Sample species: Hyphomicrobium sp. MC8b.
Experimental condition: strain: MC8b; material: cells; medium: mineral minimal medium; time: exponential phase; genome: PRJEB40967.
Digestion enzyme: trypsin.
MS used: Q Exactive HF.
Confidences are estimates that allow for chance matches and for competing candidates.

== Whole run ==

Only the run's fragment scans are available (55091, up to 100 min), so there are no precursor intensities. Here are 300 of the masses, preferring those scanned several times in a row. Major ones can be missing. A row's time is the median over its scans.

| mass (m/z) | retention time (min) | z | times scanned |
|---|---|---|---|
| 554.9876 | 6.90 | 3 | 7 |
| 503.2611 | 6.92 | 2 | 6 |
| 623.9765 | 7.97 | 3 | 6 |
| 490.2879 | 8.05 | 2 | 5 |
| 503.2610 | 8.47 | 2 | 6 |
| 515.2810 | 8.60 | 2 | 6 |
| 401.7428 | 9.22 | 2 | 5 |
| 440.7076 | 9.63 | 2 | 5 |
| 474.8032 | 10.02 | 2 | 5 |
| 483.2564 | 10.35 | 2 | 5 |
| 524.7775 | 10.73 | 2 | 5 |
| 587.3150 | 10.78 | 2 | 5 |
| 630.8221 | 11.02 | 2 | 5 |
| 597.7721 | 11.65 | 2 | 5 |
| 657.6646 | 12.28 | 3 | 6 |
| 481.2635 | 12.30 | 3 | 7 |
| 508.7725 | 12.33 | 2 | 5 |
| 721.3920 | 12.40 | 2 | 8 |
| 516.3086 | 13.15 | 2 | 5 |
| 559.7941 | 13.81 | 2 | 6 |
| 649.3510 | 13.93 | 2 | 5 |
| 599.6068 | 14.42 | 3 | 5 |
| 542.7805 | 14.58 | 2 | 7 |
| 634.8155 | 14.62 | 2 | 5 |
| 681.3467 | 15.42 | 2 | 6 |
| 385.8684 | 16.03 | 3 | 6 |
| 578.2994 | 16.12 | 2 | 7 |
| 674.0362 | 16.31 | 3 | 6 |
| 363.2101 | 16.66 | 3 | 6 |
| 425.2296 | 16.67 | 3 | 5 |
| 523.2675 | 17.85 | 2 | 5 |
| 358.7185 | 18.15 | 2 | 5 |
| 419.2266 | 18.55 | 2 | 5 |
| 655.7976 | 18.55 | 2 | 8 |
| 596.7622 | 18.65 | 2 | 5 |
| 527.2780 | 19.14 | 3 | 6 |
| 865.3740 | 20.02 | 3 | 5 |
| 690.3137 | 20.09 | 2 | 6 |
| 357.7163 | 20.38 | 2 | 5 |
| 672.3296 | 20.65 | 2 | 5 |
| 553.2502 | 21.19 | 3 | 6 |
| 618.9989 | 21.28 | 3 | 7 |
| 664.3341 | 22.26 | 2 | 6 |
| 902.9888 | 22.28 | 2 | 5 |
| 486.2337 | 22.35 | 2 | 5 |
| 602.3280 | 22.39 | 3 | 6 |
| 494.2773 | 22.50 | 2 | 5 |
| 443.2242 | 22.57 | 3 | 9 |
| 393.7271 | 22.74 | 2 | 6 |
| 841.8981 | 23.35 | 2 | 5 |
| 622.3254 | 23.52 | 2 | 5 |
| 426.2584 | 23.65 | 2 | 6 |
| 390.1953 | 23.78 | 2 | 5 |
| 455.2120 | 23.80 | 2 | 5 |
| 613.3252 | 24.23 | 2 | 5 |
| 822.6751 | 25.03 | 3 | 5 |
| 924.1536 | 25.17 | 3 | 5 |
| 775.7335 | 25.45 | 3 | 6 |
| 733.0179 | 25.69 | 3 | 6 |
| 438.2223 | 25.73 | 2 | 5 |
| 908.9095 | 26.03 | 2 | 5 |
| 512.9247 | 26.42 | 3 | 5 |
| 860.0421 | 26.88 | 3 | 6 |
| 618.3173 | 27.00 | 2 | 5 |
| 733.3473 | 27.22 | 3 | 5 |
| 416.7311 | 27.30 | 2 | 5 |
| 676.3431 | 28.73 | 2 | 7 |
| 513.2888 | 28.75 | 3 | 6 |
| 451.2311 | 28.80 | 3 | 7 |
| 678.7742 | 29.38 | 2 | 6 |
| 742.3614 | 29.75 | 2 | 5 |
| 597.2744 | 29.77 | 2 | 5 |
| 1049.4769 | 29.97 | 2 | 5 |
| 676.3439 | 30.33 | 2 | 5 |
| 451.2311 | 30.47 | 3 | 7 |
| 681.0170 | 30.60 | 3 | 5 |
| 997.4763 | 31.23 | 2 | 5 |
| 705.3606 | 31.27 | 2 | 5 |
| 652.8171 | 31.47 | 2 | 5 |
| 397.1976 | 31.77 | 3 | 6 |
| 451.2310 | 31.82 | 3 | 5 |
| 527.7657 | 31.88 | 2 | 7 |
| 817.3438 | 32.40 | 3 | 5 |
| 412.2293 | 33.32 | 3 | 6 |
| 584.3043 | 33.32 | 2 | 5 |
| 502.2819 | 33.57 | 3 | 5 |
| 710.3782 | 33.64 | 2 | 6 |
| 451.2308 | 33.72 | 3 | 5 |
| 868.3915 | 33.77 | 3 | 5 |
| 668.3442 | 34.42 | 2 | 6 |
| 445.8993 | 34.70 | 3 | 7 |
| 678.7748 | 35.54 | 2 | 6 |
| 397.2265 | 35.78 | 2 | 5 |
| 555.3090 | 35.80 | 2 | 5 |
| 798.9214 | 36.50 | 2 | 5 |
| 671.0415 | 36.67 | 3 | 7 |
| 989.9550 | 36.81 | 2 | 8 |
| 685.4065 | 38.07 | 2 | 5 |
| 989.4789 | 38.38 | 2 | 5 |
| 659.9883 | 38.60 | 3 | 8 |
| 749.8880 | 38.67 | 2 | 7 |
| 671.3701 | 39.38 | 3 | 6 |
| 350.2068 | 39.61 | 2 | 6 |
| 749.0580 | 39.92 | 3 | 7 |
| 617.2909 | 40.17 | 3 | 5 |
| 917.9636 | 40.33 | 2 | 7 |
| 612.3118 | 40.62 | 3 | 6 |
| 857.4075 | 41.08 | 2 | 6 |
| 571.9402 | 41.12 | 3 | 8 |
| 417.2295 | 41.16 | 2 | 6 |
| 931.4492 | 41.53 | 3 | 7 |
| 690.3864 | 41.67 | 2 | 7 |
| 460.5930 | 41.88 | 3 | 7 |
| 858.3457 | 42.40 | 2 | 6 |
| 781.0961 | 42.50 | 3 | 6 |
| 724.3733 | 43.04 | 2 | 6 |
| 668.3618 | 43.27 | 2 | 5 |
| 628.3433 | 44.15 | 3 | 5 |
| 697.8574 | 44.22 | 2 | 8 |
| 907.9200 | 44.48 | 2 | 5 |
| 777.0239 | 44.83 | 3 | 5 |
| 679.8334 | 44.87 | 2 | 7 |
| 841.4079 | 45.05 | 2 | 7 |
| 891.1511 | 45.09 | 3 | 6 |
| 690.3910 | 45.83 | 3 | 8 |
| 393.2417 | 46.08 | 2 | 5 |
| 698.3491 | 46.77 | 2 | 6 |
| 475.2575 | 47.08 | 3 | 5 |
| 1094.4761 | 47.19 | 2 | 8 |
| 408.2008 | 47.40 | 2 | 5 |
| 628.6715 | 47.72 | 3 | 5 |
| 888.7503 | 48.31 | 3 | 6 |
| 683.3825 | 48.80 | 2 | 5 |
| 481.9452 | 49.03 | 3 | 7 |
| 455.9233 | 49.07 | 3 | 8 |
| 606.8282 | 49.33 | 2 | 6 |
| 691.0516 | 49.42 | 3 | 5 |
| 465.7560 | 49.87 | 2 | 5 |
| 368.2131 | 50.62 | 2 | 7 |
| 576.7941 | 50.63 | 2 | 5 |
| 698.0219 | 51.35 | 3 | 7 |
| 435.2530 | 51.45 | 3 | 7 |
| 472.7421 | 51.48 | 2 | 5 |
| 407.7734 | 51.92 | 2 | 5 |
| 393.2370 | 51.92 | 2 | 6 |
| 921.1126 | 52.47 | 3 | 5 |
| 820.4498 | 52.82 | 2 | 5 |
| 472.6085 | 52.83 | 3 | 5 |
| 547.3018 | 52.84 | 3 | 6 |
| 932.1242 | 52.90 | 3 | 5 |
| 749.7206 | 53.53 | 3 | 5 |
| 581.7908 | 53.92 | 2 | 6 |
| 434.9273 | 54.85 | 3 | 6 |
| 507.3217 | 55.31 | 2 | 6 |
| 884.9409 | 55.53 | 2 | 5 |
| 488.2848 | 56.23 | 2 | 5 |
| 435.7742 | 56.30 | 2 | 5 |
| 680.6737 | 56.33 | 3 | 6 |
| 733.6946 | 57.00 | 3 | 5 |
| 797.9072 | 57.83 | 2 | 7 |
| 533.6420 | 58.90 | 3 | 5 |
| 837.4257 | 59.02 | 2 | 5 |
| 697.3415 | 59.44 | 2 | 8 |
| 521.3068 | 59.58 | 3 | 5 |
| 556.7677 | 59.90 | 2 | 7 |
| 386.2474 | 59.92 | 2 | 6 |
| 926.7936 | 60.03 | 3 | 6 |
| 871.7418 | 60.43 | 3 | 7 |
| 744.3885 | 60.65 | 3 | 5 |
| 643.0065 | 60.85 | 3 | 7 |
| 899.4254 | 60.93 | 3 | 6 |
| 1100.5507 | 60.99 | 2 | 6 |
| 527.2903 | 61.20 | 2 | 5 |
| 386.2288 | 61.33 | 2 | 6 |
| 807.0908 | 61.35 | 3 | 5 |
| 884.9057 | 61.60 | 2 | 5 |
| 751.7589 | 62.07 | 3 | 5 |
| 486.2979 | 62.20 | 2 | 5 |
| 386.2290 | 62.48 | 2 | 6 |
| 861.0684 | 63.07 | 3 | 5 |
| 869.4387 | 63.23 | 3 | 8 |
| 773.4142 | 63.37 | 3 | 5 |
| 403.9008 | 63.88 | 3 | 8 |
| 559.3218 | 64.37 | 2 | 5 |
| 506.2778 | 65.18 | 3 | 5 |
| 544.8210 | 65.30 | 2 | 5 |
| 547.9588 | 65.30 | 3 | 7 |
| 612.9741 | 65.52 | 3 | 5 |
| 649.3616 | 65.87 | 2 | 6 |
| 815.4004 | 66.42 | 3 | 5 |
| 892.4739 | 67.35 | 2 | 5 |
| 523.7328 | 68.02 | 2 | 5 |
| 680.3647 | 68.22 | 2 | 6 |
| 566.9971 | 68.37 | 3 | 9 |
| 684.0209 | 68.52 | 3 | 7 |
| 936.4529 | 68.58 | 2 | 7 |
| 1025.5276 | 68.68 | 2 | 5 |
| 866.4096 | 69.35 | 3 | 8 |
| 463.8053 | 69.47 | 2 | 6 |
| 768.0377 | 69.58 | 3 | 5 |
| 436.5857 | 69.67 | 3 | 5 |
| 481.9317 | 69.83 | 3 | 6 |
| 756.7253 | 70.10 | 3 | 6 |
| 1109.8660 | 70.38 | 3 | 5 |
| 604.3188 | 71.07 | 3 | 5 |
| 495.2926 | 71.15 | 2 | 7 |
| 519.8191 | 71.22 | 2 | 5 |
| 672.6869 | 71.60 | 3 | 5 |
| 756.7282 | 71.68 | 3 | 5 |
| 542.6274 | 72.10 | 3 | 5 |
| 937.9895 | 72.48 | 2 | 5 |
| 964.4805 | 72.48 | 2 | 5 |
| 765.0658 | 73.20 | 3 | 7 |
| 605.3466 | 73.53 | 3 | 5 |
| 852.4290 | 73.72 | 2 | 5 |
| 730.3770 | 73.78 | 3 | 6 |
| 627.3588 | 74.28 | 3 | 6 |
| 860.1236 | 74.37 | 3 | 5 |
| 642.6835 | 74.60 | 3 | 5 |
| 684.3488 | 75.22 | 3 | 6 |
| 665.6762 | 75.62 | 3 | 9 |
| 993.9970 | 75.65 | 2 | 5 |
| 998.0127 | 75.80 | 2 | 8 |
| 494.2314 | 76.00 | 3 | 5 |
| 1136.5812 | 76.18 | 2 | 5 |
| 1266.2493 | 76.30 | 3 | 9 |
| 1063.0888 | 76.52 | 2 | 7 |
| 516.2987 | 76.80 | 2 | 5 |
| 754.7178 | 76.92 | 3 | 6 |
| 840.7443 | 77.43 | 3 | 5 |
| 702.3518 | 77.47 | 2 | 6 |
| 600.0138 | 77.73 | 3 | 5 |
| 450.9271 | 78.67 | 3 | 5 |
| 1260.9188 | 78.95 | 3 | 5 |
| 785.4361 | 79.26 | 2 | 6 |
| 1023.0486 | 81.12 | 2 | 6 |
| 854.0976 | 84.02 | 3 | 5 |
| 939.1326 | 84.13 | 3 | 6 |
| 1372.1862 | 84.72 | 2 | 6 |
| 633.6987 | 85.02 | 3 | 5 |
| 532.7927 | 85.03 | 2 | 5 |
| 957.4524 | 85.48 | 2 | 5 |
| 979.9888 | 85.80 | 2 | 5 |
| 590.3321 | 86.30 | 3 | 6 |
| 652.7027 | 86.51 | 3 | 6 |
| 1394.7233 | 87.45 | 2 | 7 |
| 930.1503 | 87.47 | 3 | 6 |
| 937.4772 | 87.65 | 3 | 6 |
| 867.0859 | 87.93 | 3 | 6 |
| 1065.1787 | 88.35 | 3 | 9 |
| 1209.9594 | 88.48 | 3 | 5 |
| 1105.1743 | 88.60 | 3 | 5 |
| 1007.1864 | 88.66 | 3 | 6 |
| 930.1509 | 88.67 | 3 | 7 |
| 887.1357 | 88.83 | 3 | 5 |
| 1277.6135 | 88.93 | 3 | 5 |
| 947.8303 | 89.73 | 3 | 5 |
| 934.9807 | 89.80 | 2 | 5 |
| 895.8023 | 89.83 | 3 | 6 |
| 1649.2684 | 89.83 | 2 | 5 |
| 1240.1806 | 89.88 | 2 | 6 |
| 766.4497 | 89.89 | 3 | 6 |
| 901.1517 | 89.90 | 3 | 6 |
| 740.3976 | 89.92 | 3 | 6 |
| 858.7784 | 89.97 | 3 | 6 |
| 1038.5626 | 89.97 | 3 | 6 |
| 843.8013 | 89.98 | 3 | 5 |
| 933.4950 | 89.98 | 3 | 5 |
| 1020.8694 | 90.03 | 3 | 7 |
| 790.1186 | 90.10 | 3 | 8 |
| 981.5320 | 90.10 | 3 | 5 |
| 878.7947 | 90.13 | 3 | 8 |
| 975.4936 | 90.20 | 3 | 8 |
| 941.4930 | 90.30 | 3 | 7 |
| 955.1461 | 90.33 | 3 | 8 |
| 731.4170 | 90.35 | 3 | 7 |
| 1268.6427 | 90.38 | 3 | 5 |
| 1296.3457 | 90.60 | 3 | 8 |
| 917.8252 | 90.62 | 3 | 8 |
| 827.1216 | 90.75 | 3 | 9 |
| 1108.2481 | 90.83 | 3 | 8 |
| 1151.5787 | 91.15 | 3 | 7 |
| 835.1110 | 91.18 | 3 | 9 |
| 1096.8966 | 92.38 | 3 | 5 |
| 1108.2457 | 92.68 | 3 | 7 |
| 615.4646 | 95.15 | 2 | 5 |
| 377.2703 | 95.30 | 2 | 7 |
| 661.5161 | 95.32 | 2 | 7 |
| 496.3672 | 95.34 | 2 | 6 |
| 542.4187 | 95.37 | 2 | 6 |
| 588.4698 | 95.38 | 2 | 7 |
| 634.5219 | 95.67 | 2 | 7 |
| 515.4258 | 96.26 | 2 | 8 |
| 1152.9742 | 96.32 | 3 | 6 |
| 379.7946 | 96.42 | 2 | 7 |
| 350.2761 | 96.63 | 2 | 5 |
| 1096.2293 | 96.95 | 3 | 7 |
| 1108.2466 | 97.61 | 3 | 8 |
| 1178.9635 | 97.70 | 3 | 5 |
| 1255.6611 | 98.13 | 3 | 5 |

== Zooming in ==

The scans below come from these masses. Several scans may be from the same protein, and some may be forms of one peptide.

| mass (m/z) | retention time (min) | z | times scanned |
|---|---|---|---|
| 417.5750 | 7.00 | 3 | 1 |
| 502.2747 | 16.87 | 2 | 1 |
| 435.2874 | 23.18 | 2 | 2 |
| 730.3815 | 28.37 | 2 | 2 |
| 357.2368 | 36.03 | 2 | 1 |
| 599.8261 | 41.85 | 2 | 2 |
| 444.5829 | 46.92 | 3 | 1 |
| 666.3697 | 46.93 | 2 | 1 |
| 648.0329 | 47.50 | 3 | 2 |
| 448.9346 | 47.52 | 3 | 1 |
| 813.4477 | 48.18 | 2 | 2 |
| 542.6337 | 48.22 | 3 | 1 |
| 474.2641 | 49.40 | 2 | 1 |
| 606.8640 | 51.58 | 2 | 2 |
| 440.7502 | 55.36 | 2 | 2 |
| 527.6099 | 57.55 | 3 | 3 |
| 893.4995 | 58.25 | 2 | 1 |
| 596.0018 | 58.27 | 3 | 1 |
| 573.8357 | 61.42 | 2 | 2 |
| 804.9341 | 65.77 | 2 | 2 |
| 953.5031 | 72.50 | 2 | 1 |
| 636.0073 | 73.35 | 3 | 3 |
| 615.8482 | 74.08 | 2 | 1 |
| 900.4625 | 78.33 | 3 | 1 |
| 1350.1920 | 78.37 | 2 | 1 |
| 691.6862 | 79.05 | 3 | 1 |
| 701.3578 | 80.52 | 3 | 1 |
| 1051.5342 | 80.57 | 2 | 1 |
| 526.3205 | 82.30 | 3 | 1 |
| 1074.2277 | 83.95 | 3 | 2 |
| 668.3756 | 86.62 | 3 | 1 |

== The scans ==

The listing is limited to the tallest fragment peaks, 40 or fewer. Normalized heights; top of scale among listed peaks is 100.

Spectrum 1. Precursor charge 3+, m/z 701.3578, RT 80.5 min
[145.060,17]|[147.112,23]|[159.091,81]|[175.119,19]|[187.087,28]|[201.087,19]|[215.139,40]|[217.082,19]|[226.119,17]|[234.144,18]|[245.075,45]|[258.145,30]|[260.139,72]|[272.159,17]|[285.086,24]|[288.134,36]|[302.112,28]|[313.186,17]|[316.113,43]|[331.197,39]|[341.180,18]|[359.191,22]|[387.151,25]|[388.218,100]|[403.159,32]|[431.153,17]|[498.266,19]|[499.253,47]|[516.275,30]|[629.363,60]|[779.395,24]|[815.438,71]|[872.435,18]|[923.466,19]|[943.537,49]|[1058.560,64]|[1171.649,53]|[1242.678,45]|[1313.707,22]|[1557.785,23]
Fragment matches:
b(2): 145.06
y(1): 147.11
imm W: 159.09
internal GPA: 226.12
b(3): 258.15
internal GIT: 272.16
internal DEA: 316.11
a(4): 331.20
b(4)-H2O: 341.18
b(4): 359.19
internal TWD: 403.16
internal WDE: 431.15
y(14)^2+: 779.40
y(15)^2+: 872.44
y(11): 1242.68
y(12): 1313.71
y(14): 1557.79
ID: SGITWDEASLDKWLQGPAK - 90%

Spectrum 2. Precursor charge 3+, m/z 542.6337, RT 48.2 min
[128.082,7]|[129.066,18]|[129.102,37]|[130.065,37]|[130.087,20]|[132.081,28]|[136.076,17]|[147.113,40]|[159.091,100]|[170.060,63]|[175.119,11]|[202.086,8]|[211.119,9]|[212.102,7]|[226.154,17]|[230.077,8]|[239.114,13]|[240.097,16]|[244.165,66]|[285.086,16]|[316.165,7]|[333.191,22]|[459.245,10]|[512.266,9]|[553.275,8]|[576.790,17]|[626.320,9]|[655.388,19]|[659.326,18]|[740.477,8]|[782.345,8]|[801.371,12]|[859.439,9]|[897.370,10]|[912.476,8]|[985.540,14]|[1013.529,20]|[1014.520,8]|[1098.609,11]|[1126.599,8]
Fragment matches:
y(1)-H2O: 129.10
y(1)-NH3: 130.09
y(1): 147.11
y(2)-H2O: 226.15
b(2)-H2O: 239.11
b(2)-NH3: 240.10
y(2): 244.17
b(9)-H2O^2+: 512.27
b(10)-H2O^2+: 576.79
b(11)-H2O^2+: 626.32
y(9): 1098.61
ID: QQLTGELRDEVLPK - 60% / something unlisted - 40%

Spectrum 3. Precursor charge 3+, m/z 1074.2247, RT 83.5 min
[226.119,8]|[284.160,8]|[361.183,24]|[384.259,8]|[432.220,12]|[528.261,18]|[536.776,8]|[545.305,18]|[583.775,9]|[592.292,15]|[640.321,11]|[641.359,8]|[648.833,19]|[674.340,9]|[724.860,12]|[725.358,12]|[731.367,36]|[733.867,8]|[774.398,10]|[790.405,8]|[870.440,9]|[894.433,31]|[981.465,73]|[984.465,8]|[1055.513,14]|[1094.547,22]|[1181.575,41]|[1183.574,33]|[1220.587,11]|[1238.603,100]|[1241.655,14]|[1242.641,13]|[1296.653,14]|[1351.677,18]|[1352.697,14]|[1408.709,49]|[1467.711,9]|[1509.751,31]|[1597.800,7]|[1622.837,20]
Fragment matches:
y(3): 361.18
y(4): 432.22
y(5): 545.31
y(6): 674.34
y(7): 731.37
y(8): 894.43
y(9): 981.47
y(10): 1094.55
y(11): 1181.58
y(12)-H2O: 1220.59
y(12): 1238.60
y(13): 1351.68
y(14): 1408.71
y(15): 1509.75
y(16): 1622.84
ID: E[+14.0157]ALSKQD[+14.0157]ANAQLSTILTGIGSLSYGELAGER - 25% / EALSK[+14.0157]QD[+14.0157]ANAQLSTILTGIGSLSYGELAGER - 10% / E[+14.0157]ALSK[+14.0157]QDANAQLSTILTGIGSLSYGELAGER - 5% / something unlisted - 60%
The doubt is over which residue is modified.

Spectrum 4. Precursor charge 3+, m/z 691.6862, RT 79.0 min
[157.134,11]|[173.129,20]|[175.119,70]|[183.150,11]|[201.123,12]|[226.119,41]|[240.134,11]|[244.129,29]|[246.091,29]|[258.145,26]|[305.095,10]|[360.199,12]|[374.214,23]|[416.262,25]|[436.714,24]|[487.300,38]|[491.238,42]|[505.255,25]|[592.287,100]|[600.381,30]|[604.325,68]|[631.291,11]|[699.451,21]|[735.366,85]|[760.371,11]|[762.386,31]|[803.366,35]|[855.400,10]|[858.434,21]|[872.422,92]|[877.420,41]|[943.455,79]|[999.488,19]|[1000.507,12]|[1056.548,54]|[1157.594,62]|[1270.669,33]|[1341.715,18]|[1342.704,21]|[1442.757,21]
Fragment matches:
y(1): 175.12
internal AAT-H2O: 226.12
b(2)-H2O: 240.13
internal AAT: 244.13
b(2): 258.15
y(3): 360.20
y(7)^2+: 436.71
y(4): 491.24
y(5): 604.33
y(6): 735.37
y(7)-NH3: 855.40
y(7): 872.42
b(18)-NH3^2+: 877.42
y(8): 943.46
b(11)-H2O: 999.49
y(9): 1056.55
ID: KD[+14.0157]M[+15.9949]GGAATALALAHMIMGQR - 30% / K[+14.0157]DM[+15.9949]GGAATALALAHMIMGQR - 10% / something unlisted - 60%
The doubt is over which residue is modified.

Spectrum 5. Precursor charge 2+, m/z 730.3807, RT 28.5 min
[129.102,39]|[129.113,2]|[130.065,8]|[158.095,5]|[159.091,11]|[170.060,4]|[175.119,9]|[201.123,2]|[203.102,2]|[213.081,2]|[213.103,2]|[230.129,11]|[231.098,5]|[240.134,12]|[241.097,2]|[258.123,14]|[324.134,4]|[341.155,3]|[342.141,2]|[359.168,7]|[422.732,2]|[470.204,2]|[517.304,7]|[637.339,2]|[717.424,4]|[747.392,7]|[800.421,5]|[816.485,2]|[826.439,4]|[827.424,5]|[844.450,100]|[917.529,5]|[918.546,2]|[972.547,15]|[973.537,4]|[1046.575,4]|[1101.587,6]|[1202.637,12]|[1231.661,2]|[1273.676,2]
Fragment matches: -
ID: unidentified

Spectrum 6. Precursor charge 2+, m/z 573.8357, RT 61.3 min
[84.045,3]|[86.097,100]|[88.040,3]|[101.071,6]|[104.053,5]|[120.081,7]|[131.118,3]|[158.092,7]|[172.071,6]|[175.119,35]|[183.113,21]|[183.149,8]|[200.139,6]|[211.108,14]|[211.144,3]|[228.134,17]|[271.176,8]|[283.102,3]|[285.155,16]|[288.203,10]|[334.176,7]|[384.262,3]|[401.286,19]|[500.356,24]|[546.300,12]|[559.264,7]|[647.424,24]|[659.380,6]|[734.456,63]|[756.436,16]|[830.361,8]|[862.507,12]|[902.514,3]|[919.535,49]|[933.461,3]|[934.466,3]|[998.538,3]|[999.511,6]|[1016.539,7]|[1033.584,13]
Fragment matches:
imm Q-NH3: 84.05
imm L/I: 86.10
imm Q: 101.07
imm F: 120.08
a(2): 158.09
y(1): 175.12
internal VQ-CO: 200.14
internal VQ: 228.13
y(2)-NH3: 271.18
b(3): 285.16
y(2): 288.20
y(6): 734.46
y(7): 862.51
ID: ANVQTFVVLR - 45% / something unlisted - 55%

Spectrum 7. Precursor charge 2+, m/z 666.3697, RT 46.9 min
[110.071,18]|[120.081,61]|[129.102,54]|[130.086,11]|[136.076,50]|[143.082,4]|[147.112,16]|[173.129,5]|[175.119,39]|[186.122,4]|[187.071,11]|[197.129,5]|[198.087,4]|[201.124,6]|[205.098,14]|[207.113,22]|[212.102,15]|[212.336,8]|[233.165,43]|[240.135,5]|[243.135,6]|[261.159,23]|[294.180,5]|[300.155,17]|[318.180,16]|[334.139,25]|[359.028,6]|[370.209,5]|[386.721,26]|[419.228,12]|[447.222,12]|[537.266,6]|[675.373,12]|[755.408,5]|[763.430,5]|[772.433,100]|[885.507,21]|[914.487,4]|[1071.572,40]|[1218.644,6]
Fragment matches:
imm F: 120.08
y(1): 175.12
internal GE: 187.07
internal FG: 205.10
a(2): 233.17
internal EL: 243.14
b(2): 261.16
internal GEL: 300.16
b(3): 318.18
internal FGE: 334.14
internal PGSK: 370.21
y(7)^2+: 386.72
a(4): 419.23
b(4): 447.22
y(6): 675.37
y(7)-NH3: 755.41
y(7): 772.43
y(8): 885.51
y(10): 1071.57
y(11): 1218.64
ID: LFGELPGSKVER - 99%

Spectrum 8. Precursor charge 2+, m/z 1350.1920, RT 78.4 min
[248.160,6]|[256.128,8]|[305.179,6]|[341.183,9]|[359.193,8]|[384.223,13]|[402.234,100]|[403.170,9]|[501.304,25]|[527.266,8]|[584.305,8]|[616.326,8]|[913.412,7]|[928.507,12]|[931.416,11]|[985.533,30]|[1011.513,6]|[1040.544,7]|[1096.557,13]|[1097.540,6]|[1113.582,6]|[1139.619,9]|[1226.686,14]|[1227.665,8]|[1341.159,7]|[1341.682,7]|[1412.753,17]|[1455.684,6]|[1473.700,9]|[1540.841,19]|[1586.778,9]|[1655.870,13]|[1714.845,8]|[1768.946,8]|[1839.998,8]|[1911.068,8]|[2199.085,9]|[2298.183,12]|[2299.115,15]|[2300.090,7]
Fragment matches:
y(2): 248.16
internal PGT: 256.13
y(3): 305.18
b(4)-H2O: 341.18
b(4): 359.19
y(4)-H2O: 384.22
y(4): 402.23
y(5): 501.30
b(5)-H2O: 527.27
y(6): 616.33
parent-H2O^2+: 1341.16
parent-NH3^2+: 1341.68
y(17): 1840.00
y(18): 1911.07
b(20): 2199.09
b(21): 2298.18
ID: SGITWDEASLDKWLQGPAKDVPGTK - 90%

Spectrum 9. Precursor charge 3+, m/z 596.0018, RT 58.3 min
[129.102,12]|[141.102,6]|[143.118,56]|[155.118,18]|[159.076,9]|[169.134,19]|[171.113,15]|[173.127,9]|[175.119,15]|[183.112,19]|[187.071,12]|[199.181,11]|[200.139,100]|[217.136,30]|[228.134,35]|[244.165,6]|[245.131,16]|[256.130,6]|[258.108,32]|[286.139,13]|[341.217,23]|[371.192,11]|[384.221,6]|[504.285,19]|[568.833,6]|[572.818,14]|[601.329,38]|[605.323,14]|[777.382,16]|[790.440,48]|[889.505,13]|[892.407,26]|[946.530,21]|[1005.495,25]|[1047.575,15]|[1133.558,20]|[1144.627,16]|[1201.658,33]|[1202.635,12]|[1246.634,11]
Fragment matches:
internal TG: 159.08
y(1): 175.12
a(2): 200.14
internal LM-CO: 217.14
b(2): 228.13
internal LM: 245.13
internal GPT: 256.13
b(3): 341.22
y(11)^2+: 572.82
y(12)^2+: 601.33
y(5): 605.32
y(7): 790.44
y(8): 889.51
y(9): 946.53
y(10): 1047.58
y(11): 1144.63
y(12): 1201.66
ID: NILMIGPTGVGKTEISR - 99%
Likely also present: GIDAALLQLDGTDNKSR/3 at m/z 596.31, with b(2) 171.11, b(3) 286.14, y(4) 504.29, y(7) 777.38, y(8) 892.41, y(9) 1005.50, y(10) 1133.56, y(11) 1246.63

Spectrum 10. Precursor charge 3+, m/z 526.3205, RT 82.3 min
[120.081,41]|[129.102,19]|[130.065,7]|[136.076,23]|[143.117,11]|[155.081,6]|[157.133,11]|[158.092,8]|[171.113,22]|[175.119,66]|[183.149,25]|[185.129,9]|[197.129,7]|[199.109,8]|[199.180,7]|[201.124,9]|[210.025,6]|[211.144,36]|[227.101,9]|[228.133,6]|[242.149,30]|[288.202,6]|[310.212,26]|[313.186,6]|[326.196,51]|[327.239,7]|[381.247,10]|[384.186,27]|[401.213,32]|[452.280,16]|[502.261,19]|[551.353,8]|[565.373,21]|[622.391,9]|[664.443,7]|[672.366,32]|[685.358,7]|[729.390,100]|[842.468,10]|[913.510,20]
Fragment matches: -
ID: not identified

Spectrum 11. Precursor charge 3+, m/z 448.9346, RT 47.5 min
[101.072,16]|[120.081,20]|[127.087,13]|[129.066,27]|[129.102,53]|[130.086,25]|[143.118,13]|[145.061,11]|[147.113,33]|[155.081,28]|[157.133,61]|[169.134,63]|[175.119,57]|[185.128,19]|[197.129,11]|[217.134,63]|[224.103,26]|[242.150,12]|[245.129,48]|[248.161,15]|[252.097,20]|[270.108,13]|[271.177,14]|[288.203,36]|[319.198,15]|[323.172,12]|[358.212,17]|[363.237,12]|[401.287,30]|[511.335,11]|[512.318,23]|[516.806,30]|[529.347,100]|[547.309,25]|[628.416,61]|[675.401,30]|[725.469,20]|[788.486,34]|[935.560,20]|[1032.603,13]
Fragment matches:
imm F: 120.08
y(1)-H2O: 129.10
y(1)-NH3: 130.09
y(1): 147.11
a(2): 157.13
b(2): 185.13
b(3): 242.15
y(2): 248.16
y(3): 319.20
internal PFL: 358.21
y(9)^2+: 516.81
y(5): 547.31
y(6): 675.40
y(7): 788.49
y(8): 935.56
y(9): 1032.60
ID: LAGAPFLKVEATK - 99%

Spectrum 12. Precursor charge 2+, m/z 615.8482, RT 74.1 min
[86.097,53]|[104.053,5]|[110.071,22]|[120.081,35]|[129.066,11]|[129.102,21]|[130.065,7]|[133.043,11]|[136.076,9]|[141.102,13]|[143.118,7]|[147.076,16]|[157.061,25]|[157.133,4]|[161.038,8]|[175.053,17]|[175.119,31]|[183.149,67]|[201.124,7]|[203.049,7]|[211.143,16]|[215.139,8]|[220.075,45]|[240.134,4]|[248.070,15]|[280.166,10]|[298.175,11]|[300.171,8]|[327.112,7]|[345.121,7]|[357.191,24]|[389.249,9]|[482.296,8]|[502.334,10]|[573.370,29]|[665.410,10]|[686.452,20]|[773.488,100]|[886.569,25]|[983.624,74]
Fragment matches:
imm L/I: 86.10
a(1): 133.04
y(1): 175.12
internal PI-CO: 183.15
internal IS: 201.12
internal PI: 211.14
internal IT: 215.14
a(2): 220.08
b(2): 248.07
internal SPI-H2O: 280.17
internal SPI: 298.18
b(3)-H2O: 327.11
b(3): 345.12
y(3): 389.25
internal PISLA: 482.30
y(4): 502.33
y(5): 573.37
y(6): 686.45
y(7): 773.49
y(8): 886.57
y(9): 983.62
ID: C[+57.0215]SPISLAITIR - 99%

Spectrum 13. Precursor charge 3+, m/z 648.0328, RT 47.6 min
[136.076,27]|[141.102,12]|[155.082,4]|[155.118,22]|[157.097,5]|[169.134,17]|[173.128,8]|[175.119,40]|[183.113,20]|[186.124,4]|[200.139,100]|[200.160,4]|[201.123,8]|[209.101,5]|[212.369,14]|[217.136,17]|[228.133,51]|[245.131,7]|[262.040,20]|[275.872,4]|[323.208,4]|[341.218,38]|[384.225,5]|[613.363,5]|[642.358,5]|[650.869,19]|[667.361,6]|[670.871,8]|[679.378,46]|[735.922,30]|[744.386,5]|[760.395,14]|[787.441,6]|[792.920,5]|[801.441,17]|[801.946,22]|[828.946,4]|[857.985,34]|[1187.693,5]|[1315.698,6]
Against scan 9, this peptide measures about 156.09 Da heavier. Recurring here: scan 9's b(2), b(3) and y(1). Shifted by that mass, divided by the ion's charge: scan 9's y(11)^2+ to 650.87 (y(12)^2+ here), y(12)^2+ to 679.38 (y(13)^2+ here).
Fragment matches:
internal GP: 155.08
internal GV: 157.10
internal IS-CO: 173.13
y(1): 175.12
internal IS-H2O: 183.11
internal GK: 186.12
a(2): 200.14
internal IS: 201.12
internal LM-CO: 217.14
b(2): 228.13
internal LM: 245.13
b(3)-H2O: 323.21
b(3): 341.22
b(6): 642.36
y(12)^2+: 650.87
y(13)-NH3^2+: 670.87
y(13)^2+: 679.38
y(14)^2+: 735.92
y(15)-NH3^2+: 792.92
y(15)^2+: 801.44
y(15)^2+ isotope: 801.95
y(16)^2+: 857.99
ID: NILMIGPTGVGKTEISRR - 90%

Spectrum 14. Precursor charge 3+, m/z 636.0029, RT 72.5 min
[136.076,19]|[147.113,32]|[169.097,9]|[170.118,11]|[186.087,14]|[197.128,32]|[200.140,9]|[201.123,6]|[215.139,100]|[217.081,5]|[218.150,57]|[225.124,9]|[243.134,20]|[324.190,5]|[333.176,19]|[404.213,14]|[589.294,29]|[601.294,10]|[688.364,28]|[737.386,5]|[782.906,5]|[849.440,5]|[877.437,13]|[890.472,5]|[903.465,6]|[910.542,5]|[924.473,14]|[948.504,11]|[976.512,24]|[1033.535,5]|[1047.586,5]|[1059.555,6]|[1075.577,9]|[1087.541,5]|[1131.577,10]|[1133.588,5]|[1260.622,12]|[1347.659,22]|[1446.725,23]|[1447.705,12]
Fragment matches:
imm Y: 136.08
y(1): 147.11
internal GQ: 186.09
y(2)-H2O: 200.14
y(2)-NH3: 201.12
a(2): 215.14
internal SE: 217.08
y(2): 218.15
b(2)-H2O: 225.12
b(2): 243.13
b(3)-H2O: 324.19
y(3): 333.18
y(4): 404.21
y(6): 589.29
y(7): 688.36
y(14)^2+: 782.91
b(8)-H2O: 924.47
b(9)-H2O: 1087.54
ID: EIVSELDRYIVGQADAK - 99%

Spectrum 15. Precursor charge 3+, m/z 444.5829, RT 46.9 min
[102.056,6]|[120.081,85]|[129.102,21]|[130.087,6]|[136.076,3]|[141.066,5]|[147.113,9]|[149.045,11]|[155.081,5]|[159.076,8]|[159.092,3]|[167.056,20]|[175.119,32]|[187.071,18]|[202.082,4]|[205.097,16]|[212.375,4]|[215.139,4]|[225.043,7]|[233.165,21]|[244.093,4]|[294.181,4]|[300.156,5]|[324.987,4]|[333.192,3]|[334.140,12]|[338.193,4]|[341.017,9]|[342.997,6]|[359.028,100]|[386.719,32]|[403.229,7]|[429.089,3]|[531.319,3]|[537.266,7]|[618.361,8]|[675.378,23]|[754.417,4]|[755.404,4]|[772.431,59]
The same neutral mass as scan 7, at another charge and at about the same time. Shared peaks include that scan's y(1), y(6), y(7) and y(7)^2+.
Fragment matches:
imm E: 102.06
imm F: 120.08
internal PG: 155.08
internal GE-CO: 159.08
y(1): 175.12
internal GE: 187.07
internal FG: 205.10
a(2): 233.17
internal GEL: 300.16
internal FGE: 334.14
y(6)^2+: 338.19
y(7)^2+: 386.72
y(3): 403.23
y(5): 618.36
y(6): 675.38
y(7)-H2O: 754.42
y(7)-NH3: 755.40
y(7): 772.43
ID: LFGELPGSKVER - 99%

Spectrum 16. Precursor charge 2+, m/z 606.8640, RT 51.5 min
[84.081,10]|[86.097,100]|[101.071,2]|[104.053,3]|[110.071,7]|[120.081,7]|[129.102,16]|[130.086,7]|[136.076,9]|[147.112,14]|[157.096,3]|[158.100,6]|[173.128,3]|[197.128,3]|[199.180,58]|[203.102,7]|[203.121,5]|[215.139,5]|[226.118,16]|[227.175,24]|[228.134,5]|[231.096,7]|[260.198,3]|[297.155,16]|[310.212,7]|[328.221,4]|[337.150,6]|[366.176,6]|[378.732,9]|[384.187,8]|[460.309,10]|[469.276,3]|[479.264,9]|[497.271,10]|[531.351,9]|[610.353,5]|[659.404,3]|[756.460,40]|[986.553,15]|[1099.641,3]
Fragment matches:
imm K-NH3: 84.08
imm L/I: 86.10
imm Q: 101.07
y(1)-H2O: 129.10
y(1)-NH3: 130.09
y(1): 147.11
internal LT-H2O: 197.13
a(2): 199.18
internal TE-CO: 203.10
internal LT: 215.14
internal PQ: 226.12
b(2): 227.18
internal TE: 231.10
y(2): 260.20
internal PQA: 297.16
b(3)-H2O: 310.21
b(3): 328.22
y(7)^2+: 378.73
internal PQAS: 384.19
y(4): 460.31
internal PQASL: 497.27
y(5): 531.35
internal PQASLI: 610.35
y(6): 659.40
y(7): 756.46
y(9): 986.55
y(10): 1099.64
ID: ILTEPQASLIK - 99%

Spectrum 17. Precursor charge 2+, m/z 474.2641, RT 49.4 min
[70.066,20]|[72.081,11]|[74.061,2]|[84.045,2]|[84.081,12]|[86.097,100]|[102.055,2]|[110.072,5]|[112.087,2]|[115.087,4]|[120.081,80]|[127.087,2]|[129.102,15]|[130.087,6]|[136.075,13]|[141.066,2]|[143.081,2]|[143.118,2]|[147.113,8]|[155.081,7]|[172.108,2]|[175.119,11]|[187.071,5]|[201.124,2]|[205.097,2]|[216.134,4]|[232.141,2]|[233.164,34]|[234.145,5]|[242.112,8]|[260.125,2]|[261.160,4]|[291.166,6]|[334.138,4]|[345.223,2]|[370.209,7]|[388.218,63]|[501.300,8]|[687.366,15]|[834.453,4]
Against scan 7, the neutral mass is about 384.21 Da lighter. Shared peaks include scan 7's b(2). Shifted by that mass: that scan's y(6) to 291.17 (y(3) here), y(7) to 388.22 (y(4) here), y(8) to 501.30 (y(5) here), y(10) to 687.37 (y(7) here).
Fragment matches:
imm P: 70.07
imm E-H2O: 84.05
imm K-NH3: 84.08
imm L/I: 86.10
imm E: 102.06
imm F: 120.08
internal PG-CO: 127.09
y(1)-H2O: 129.10
y(1)-NH3: 130.09
y(1): 147.11
internal PG: 155.08
internal GE: 187.07
internal FG: 205.10
y(2)-H2O: 216.13
a(2): 233.16
y(2): 234.15
internal PGS: 242.11
b(2): 261.16
y(3): 291.17
internal FGE: 334.14
y(4)-H2O: 370.21
y(4): 388.22
y(5): 501.30
y(7): 687.37
ID: LFGELPGSK - 99%

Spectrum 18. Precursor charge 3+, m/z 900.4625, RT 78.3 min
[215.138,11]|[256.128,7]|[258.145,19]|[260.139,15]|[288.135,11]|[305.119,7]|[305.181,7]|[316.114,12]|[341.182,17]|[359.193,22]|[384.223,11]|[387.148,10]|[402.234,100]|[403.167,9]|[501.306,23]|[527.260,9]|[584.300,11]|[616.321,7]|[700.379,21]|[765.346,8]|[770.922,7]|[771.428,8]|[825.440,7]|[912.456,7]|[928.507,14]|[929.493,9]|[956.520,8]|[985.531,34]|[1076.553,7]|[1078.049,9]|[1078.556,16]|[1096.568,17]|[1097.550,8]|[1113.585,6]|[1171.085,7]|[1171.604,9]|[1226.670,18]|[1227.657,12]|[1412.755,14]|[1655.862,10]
Same neutral mass as scan 8, at another charge and at about the same time. Shared peaks include scan 8's b(4), y(3), y(4), y(5) and y(6).
Fragment matches:
internal IT: 215.14
internal PGT: 256.13
b(3): 258.15
internal TW-CO: 260.14
internal TW: 288.14
y(3): 305.18
internal DEA: 316.11
b(4)-H2O: 341.18
b(4): 359.19
y(4)-H2O: 384.22
y(4): 402.23
y(5): 501.31
b(5)-H2O: 527.26
y(6): 616.32
y(20)^2+: 1078.05
y(20)^2+ isotope: 1078.56
y(21)^2+: 1171.09
ID: SGITWDEASLDKWLQGPAKDVPGTK - 90%

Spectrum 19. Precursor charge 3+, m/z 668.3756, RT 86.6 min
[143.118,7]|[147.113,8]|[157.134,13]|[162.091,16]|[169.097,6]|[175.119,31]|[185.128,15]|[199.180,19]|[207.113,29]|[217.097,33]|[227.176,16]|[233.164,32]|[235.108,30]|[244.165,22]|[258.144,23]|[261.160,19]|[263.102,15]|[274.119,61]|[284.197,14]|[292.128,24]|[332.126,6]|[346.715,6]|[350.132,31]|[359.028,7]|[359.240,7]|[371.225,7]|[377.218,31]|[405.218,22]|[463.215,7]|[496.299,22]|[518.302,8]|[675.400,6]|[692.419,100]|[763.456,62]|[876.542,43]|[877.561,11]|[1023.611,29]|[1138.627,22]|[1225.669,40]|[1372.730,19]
Fragment matches:
internal LA-CO: 157.13
internal AP: 169.10
y(1): 175.12
internal LA: 185.13
internal LI-CO: 199.18
a(2): 207.11
b(2)-H2O: 217.10
internal LI: 227.18
internal LF-CO: 233.16
b(2): 235.11
internal SGL: 258.14
internal LF: 261.16
internal DF: 263.10
b(3)-H2O: 274.12
internal GLI: 284.20
b(3): 292.13
internal FSD-H2O: 332.13
y(6)^2+: 346.72
internal FSD: 350.13
y(3): 359.24
internal SGLI: 371.23
a(4): 377.22
b(4): 405.22
internal LFSD: 463.22
y(4): 496.30
b(5): 518.30
y(6)-NH3: 675.40
y(6): 692.42
y(7): 763.46
y(8): 876.54
y(9): 1023.61
y(10): 1138.63
y(11): 1225.67
y(12): 1372.73
ID: FSGLILFSDFLAPVHAIR - 99%

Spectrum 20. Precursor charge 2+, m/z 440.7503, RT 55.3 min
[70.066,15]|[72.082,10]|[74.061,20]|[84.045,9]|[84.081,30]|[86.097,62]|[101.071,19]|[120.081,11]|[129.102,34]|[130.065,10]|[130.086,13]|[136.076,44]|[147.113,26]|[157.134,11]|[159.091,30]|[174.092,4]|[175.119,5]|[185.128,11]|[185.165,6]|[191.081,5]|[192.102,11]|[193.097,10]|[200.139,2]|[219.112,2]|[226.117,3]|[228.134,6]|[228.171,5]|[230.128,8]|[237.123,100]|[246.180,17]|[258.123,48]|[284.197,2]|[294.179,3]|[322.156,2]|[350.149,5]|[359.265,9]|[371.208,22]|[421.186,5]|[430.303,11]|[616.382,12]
Fragment matches:
imm V: 72.08
a(1): 74.06
imm K-NH3: 84.08
imm L/I: 86.10
y(1)-H2O: 129.10
y(1)-NH3: 130.09
imm Y: 136.08
y(1): 147.11
internal AL-CO: 157.13
imm W: 159.09
internal AL: 185.13
y(2)-H2O: 228.17
internal WA-CO: 230.13
a(2): 237.12
y(2): 246.18
internal WA: 258.12
internal ALV: 284.20
internal YW-CO: 322.16
internal YW: 350.15
y(3): 359.27
internal WAL: 371.21
internal YWA: 421.19
y(4): 430.30
y(5): 616.38
ID: TYWALVK - 99%

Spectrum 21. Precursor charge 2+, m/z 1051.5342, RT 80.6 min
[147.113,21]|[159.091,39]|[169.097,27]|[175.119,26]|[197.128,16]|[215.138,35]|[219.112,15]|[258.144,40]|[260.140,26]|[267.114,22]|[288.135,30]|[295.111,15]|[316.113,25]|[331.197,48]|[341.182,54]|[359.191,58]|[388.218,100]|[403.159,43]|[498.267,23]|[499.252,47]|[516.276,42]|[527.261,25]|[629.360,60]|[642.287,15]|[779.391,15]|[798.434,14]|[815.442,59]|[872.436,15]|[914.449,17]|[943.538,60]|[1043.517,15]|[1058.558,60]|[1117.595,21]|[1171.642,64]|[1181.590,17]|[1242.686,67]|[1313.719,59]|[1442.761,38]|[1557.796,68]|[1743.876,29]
The same neutral mass as scan 1, at another charge and at about the same time. Shared peaks include that scan's b(3), b(4), y(1), y(11), y(12), y(14), y(14)^2+ and y(15)^2+.
Fragment matches:
y(1): 147.11
imm W: 159.09
b(3): 258.14
internal DEA: 316.11
a(4): 331.20
b(4)-H2O: 341.18
b(4): 359.19
internal TWD: 403.16
b(5)-H2O: 527.26
b(6)-H2O: 642.29
y(14)^2+: 779.39
y(15)^2+: 872.44
y(16)-NH3^2+: 914.45
y(11): 1242.69
y(12): 1313.72
y(13): 1442.76
y(14): 1557.80
y(15): 1743.88
ID: SGITWDEASLDKWLQGPAK - 90%

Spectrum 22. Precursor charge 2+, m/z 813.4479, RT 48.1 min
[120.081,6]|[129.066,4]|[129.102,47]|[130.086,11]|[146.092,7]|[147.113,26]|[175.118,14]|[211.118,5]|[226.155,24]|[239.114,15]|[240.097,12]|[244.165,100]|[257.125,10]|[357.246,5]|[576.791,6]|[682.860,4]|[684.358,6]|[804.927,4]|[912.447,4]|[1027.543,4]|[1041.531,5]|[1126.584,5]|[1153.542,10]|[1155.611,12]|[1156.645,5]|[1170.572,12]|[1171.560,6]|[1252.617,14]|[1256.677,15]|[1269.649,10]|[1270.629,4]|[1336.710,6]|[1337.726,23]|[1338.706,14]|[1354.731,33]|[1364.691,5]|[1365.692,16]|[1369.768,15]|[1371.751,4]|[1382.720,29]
Fragment matches:
y(1)-H2O: 129.10
y(1)-NH3: 130.09
y(1): 147.11
y(2)-H2O: 226.16
b(2)-H2O: 239.11
b(2)-NH3: 240.10
y(2): 244.17
b(2): 257.13
y(3): 357.25
b(10)-H2O^2+: 576.79
b(12)-H2O^2+: 682.86
parent-NH3^2+: 804.93
b(9): 1041.53
b(10)-NH3: 1153.54
b(10): 1170.57
b(11)-NH3: 1252.62
y(11): 1256.68
b(11): 1269.65
a(12): 1354.73
b(12)-NH3: 1365.69
y(12): 1369.77
b(12): 1382.72
ID: QQLTGELRDEVLPK - 99%

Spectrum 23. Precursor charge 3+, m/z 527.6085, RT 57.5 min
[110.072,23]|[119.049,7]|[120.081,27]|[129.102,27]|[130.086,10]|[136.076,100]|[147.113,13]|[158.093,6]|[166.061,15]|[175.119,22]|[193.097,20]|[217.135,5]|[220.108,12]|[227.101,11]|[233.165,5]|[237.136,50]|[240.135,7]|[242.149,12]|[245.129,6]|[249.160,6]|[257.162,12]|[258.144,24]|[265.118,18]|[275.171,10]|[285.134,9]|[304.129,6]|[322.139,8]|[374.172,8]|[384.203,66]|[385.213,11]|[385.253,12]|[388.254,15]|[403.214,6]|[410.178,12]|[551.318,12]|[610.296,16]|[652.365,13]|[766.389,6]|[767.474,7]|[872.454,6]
Fragment matches:
imm H: 110.07
imm F: 120.08
y(1)-H2O: 129.10
y(1)-NH3: 130.09
imm Y: 136.08
y(1): 147.11
internal FP-CO: 217.14
internal PE: 227.10
b(2): 237.14
internal LQ: 242.15
internal FP: 245.13
y(2)-H2O: 257.16
y(2)-NH3: 258.14
internal YT: 265.12
y(2): 275.17
internal HF: 285.13
internal GYT-H2O: 304.13
internal GYT: 322.14
internal FPE: 374.17
b(3): 384.20
y(3): 388.25
y(4): 551.32
b(5): 610.30
y(5): 652.37
b(7): 766.39
y(7): 872.45
ID: VHFPEVGYTYLQK - 99%

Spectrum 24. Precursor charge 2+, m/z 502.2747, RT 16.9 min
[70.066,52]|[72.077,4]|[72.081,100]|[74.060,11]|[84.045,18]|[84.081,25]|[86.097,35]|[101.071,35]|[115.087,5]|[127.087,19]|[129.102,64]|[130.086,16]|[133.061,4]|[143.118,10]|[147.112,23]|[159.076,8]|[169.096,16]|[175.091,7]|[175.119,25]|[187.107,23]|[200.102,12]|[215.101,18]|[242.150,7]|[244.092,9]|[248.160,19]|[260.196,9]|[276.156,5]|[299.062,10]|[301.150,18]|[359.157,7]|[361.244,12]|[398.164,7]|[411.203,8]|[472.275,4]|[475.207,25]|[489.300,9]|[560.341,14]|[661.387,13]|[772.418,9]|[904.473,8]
Fragment matches: -
ID: none found

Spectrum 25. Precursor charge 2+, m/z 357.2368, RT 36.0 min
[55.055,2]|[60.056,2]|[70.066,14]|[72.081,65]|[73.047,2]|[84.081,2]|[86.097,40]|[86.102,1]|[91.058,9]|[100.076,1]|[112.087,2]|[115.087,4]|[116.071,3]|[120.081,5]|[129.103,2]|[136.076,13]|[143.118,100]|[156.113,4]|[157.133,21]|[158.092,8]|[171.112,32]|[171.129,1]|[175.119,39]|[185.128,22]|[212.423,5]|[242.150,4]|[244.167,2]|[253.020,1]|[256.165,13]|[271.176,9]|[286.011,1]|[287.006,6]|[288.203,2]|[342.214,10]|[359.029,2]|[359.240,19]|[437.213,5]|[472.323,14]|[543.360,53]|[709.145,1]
Fragment matches:
imm V: 72.08
imm L/I: 86.10
imm R-NH3: 112.09
a(2): 143.12
internal AI-CO: 157.13
y(1)-NH3: 158.09
b(2): 171.11
y(1): 175.12
internal AI: 185.13
b(3): 242.15
internal AIA: 256.17
y(2)-NH3: 271.18
y(2): 288.20
y(3)-NH3: 342.21
y(3): 359.24
y(4): 472.32
y(5): 543.36
ID: AVAIALR - 85% / something unlisted - 15%

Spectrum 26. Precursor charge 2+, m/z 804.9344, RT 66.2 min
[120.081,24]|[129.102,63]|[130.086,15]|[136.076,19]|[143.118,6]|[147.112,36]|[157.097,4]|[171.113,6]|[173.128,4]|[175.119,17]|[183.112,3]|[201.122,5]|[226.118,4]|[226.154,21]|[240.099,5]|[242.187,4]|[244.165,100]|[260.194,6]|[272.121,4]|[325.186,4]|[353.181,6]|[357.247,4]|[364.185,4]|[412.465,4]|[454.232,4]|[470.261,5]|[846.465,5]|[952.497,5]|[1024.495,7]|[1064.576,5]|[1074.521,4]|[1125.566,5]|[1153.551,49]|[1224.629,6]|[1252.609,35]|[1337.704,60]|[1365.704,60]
Against scan 22, this peptide measures about 17.03 Da lighter. The peaks in common include scan 22's y(1), y(2) and y(3). Moved by the same mass: scan 22's b(2) to 240.10, b(9) to 1024.50, b(10) to 1153.55, b(11) to 1252.61, b(12) to 1365.70.
Fragment matches:
y(1)-H2O: 129.10
y(1)-NH3: 130.09
y(1): 147.11
y(2)-H2O: 226.15
b(2): 240.10
y(2): 244.17
a(3): 325.19
b(3): 353.18
y(3): 357.25
b(4): 454.23
b(9): 1024.50
b(10): 1153.55
b(11): 1252.61
a(12): 1337.70
b(12): 1365.70
ID: [-17.0265]-QQLTGELRDEVLPK - 99%

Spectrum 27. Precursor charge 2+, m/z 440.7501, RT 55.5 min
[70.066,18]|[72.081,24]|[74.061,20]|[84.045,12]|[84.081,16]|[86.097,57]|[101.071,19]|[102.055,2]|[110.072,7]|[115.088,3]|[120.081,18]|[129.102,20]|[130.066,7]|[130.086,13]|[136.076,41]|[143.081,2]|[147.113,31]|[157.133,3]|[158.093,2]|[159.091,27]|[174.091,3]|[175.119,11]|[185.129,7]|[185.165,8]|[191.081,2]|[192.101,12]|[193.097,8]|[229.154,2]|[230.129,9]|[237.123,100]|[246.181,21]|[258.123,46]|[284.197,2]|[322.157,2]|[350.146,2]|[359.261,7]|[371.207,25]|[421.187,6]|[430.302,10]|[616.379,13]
The same precursor as scan 20 and at about the same time. The peaks in common include scan 20's y(1), y(2), y(3), y(4) and y(5).
Fragment matches:
imm V: 72.08
a(1): 74.06
imm K-NH3: 84.08
imm L/I: 86.10
y(1)-H2O: 129.10
y(1)-NH3: 130.09
imm Y: 136.08
y(1): 147.11
internal AL-CO: 157.13
imm W: 159.09
internal AL: 185.13
y(2)-NH3: 229.15
internal WA-CO: 230.13
a(2): 237.12
y(2): 246.18
internal WA: 258.12
internal ALV: 284.20
internal YW-CO: 322.16
internal YW: 350.15
y(3): 359.26
internal WAL: 371.21
internal YWA: 421.19
y(4): 430.30
y(5): 616.38
ID: TYWALVK - 99%

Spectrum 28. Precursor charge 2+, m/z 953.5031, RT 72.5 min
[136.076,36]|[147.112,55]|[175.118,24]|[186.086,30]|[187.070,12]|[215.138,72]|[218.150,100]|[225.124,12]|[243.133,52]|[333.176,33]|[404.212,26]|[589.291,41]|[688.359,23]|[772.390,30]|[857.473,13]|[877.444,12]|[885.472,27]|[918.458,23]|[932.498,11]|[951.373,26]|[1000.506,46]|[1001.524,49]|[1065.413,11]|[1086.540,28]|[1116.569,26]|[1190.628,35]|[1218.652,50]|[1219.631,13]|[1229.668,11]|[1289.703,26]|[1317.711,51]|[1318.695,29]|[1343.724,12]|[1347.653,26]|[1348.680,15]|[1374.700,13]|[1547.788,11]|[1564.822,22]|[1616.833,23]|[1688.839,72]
The same neutral mass as scan 14, at another charge and at about the same time. Shared peaks include scan 14's b(2), y(1), y(2), y(3), y(4), y(6) and y(7).
Fragment matches:
imm Y: 136.08
y(1): 147.11
internal GQ: 186.09
internal AD: 187.07
a(2): 215.14
y(2): 218.15
b(2)-H2O: 225.12
b(2): 243.13
y(3): 333.18
y(4): 404.21
y(6): 589.29
y(7): 688.36
a(11): 1289.70
b(11): 1317.71
b(15): 1688.84
ID: EIVSELDRYIVGQADAK - 99%

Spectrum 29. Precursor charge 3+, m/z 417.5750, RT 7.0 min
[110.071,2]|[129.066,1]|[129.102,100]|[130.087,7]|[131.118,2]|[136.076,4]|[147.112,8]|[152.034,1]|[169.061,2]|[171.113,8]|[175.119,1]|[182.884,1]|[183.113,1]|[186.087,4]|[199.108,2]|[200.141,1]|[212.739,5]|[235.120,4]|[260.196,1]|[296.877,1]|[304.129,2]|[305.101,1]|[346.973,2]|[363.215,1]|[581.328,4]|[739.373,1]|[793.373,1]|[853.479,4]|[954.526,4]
Fragment matches:
y(1)-H2O: 129.10
y(1)-NH3: 130.09
imm Y: 136.08
y(1): 147.11
b(2)-NH3: 183.11
b(2): 200.14
y(2): 260.20
y(5): 581.33
y(8): 853.48
y(9): 954.53
ID: AKPTGSKGTYLK - 90%

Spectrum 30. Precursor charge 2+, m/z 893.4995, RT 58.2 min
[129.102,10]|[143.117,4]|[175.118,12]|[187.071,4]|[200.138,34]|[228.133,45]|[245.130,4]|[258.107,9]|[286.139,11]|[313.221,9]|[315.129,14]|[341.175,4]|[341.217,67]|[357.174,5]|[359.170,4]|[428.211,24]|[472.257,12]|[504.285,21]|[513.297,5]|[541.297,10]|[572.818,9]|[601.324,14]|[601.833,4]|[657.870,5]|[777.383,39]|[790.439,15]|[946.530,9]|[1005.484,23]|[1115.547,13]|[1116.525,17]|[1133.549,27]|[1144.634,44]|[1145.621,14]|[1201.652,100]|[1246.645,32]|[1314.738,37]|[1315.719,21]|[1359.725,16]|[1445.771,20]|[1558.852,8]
Same neutral mass as scan 9, in a different charge state and at about the same time. Shared peaks include scan 9's b(3), y(1), y(7), y(9), y(11), y(11)^2+, y(12) and y(12)^2+.
Fragment matches:
y(1): 175.12
a(2): 200.14
b(2): 228.13
internal LM: 245.13
a(3): 313.22
b(3): 341.22
b(4): 472.26
y(11)^2+: 572.82
y(12)^2+: 601.32
y(13)^2+: 657.87
y(7): 790.44
y(9): 946.53
y(11): 1144.63
y(12): 1201.65
y(13): 1314.74
y(14): 1445.77
y(15): 1558.85
ID: NILMIGPTGVGKTEISR - 99%
Likely also present: GIDAALLQLDGTDNKSR/2 at m/z 893.97, with b(3) 286.14, b(4) 357.17, b(5) 428.21, y(4) 504.29, b(6) 541.30, y(7) 777.38, y(10) 1133.55, y(12) 1359.73

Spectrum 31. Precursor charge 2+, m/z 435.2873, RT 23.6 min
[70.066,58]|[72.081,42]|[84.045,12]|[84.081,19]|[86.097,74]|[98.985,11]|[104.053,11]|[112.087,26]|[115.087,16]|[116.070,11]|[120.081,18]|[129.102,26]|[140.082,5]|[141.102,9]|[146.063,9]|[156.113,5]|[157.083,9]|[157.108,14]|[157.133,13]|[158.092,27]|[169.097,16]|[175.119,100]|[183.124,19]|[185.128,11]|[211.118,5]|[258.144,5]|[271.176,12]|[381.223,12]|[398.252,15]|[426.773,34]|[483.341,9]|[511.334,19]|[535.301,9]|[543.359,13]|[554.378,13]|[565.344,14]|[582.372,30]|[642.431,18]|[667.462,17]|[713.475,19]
Against scan 25, the neutral mass is about 156.10 Da heavier. Recurring here: that scan's y(1) and y(5). Moved by the same mass: scan 25's b(3) to 398.25 (b(4) here).
Fragment matches:
imm V: 72.08
imm L/I: 86.10
imm R-NH3: 112.09
y(1)-H2O: 157.11
internal AI-CO: 157.13
y(1)-NH3: 158.09
y(1): 175.12
internal AI: 185.13
b(2)-NH3: 211.12
y(2)-NH3: 271.18
b(4)-NH3: 381.22
b(4): 398.25
parent-NH3^2+: 426.77
a(5): 483.34
b(5): 511.33
y(5): 543.36
a(6): 554.38
b(6)-NH3: 565.34
b(6): 582.37
y(6): 642.43
y(7): 713.48
ID: RAVAIALR - 99%

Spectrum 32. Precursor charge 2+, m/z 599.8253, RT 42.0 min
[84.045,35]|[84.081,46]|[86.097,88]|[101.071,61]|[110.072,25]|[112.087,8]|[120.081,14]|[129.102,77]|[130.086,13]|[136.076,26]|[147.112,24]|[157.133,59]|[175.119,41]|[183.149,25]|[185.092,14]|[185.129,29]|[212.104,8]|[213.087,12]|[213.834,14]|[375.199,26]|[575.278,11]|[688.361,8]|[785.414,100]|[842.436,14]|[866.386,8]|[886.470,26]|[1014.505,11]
Fragment matches:
imm E-H2O: 84.05
imm L/I: 86.10
imm Q: 101.07
imm R-NH3: 112.09
a(2): 157.13
y(1): 175.12
b(2): 185.13
y(3): 375.20
y(5): 575.28
y(6): 688.36
y(7): 785.41
y(8): 886.47
ID: ALQTPLAEAER - 99%

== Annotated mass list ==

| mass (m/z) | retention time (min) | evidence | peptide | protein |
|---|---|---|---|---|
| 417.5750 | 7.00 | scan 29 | AKPTGSKGTYLK | - |
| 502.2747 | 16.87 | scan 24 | unknown | - |
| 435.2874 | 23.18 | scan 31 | RAVAIALR | hslU |
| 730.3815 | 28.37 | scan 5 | unknown | - |
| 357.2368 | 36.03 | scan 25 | AVAIALR | hslU |
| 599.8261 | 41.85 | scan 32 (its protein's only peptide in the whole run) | ALQTPLAEAER | ftsA (rests on one peptide) |
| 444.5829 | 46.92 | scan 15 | LFGELPGSKVER | nnrD |
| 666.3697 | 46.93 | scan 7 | LFGELPGSKVER | nnrD |
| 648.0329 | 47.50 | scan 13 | NILMIGPTGVGKTEISRR | hslU |
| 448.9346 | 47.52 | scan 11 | LAGAPFLKVEATK | hslU |
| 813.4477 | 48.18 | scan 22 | QQLTGELRDEVLPK | hslU |
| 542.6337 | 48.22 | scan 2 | QQLTGELRDEVLPK (uncertain) | hslU, if the peptide is right |
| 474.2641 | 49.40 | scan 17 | LFGELPGSK | nnrD |
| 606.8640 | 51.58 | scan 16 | ILTEPQASLIK | a variant or close relative of hslU |
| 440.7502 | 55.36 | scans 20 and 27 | TYWALVK | Pseudouridine synthase (N0B298) |
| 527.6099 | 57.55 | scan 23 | VHFPEVGYTYLQK | a variant or close relative of Pseudouridine synthase (N0B298) |
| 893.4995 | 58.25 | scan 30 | NILMIGPTGVGKTEISR | hslU |
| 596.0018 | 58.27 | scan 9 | NILMIGPTGVGKTEISR | hslU |
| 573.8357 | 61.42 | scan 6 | ANVQTFVVLR (only a guess) | - |
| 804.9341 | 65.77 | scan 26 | [-17.0265]-QQLTGELRDEVLPK | hslU |
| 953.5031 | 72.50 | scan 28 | EIVSELDRYIVGQADAK | hslU |
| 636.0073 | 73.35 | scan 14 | EIVSELDRYIVGQADAK | hslU |
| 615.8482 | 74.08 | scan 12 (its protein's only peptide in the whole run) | C[+57.0215]SPISLAITIR | 3-hydroxyisobutyryl-CoA hydrolase (A0A1I7NF80) (rests on one peptide) |
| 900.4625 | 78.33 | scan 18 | SGITWDEASLDKWLQGPAKDVPGTK | Cytochrome c (A0A1I7NVY4) |
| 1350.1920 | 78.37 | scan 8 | SGITWDEASLDKWLQGPAKDVPGTK | Cytochrome c (A0A1I7NVY4) |
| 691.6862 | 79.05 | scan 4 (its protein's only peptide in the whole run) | KD[+14.0157]M[+15.9949]GGAATALALAHMIMGQR (only a guess) | Peptidase M17 leucyl aminopeptidase domain-containing protein (N0B7M3), if the peptide is right (rests on one peptide) |
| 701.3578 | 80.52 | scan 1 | SGITWDEASLDKWLQGPAK | Cytochrome c (A0A1I7NVY4) |
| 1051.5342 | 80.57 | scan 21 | SGITWDEASLDKWLQGPAK | Cytochrome c (A0A1I7NVY4) |
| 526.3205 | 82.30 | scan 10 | unknown | - |
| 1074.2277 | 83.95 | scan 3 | E[+14.0157]ALSKQD[+14.0157]ANAQLSTILTGIGSLSYGELAGER (only a guess) | - |
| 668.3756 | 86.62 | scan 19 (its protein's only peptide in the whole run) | FSGLILFSDFLAPVHAIR | DUF58 domain-containing protein (A0A1I7N053) (rests on one peptide) |

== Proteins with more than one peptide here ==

- Scans 1, 8, 18 and 21: 2 peptides of Cytochrome c (SAMN04488557_3871, A0A1I7NVY4, Hyphomicrobium facile). These scans cover residues 71-95 of its 118 residues.
- Scans 7, 15 and 17: 2 peptides of Bifunctional NAD(P)H-hydrate repair enzyme (nnrD, A0A1I7N230, Hyphomicrobium facile). These scans cover residues 402-413 of its 521 residues.
- Scans 9, 11, 13, 14, 16, 22, 25, 26, 28, 30 and 31: 8 peptides of ATP-dependent protease ATPase subunit HslU (hslU, A0A1I7NSZ4, Hyphomicrobium facile) or of its close relatives. Scan 2 may belong here too.
- Scans 20, 23 and 27: 2 peptides of Pseudouridine synthase (HYPDE_29723, N0B298, Hyphomicrobium denitrificans) or of its close relatives.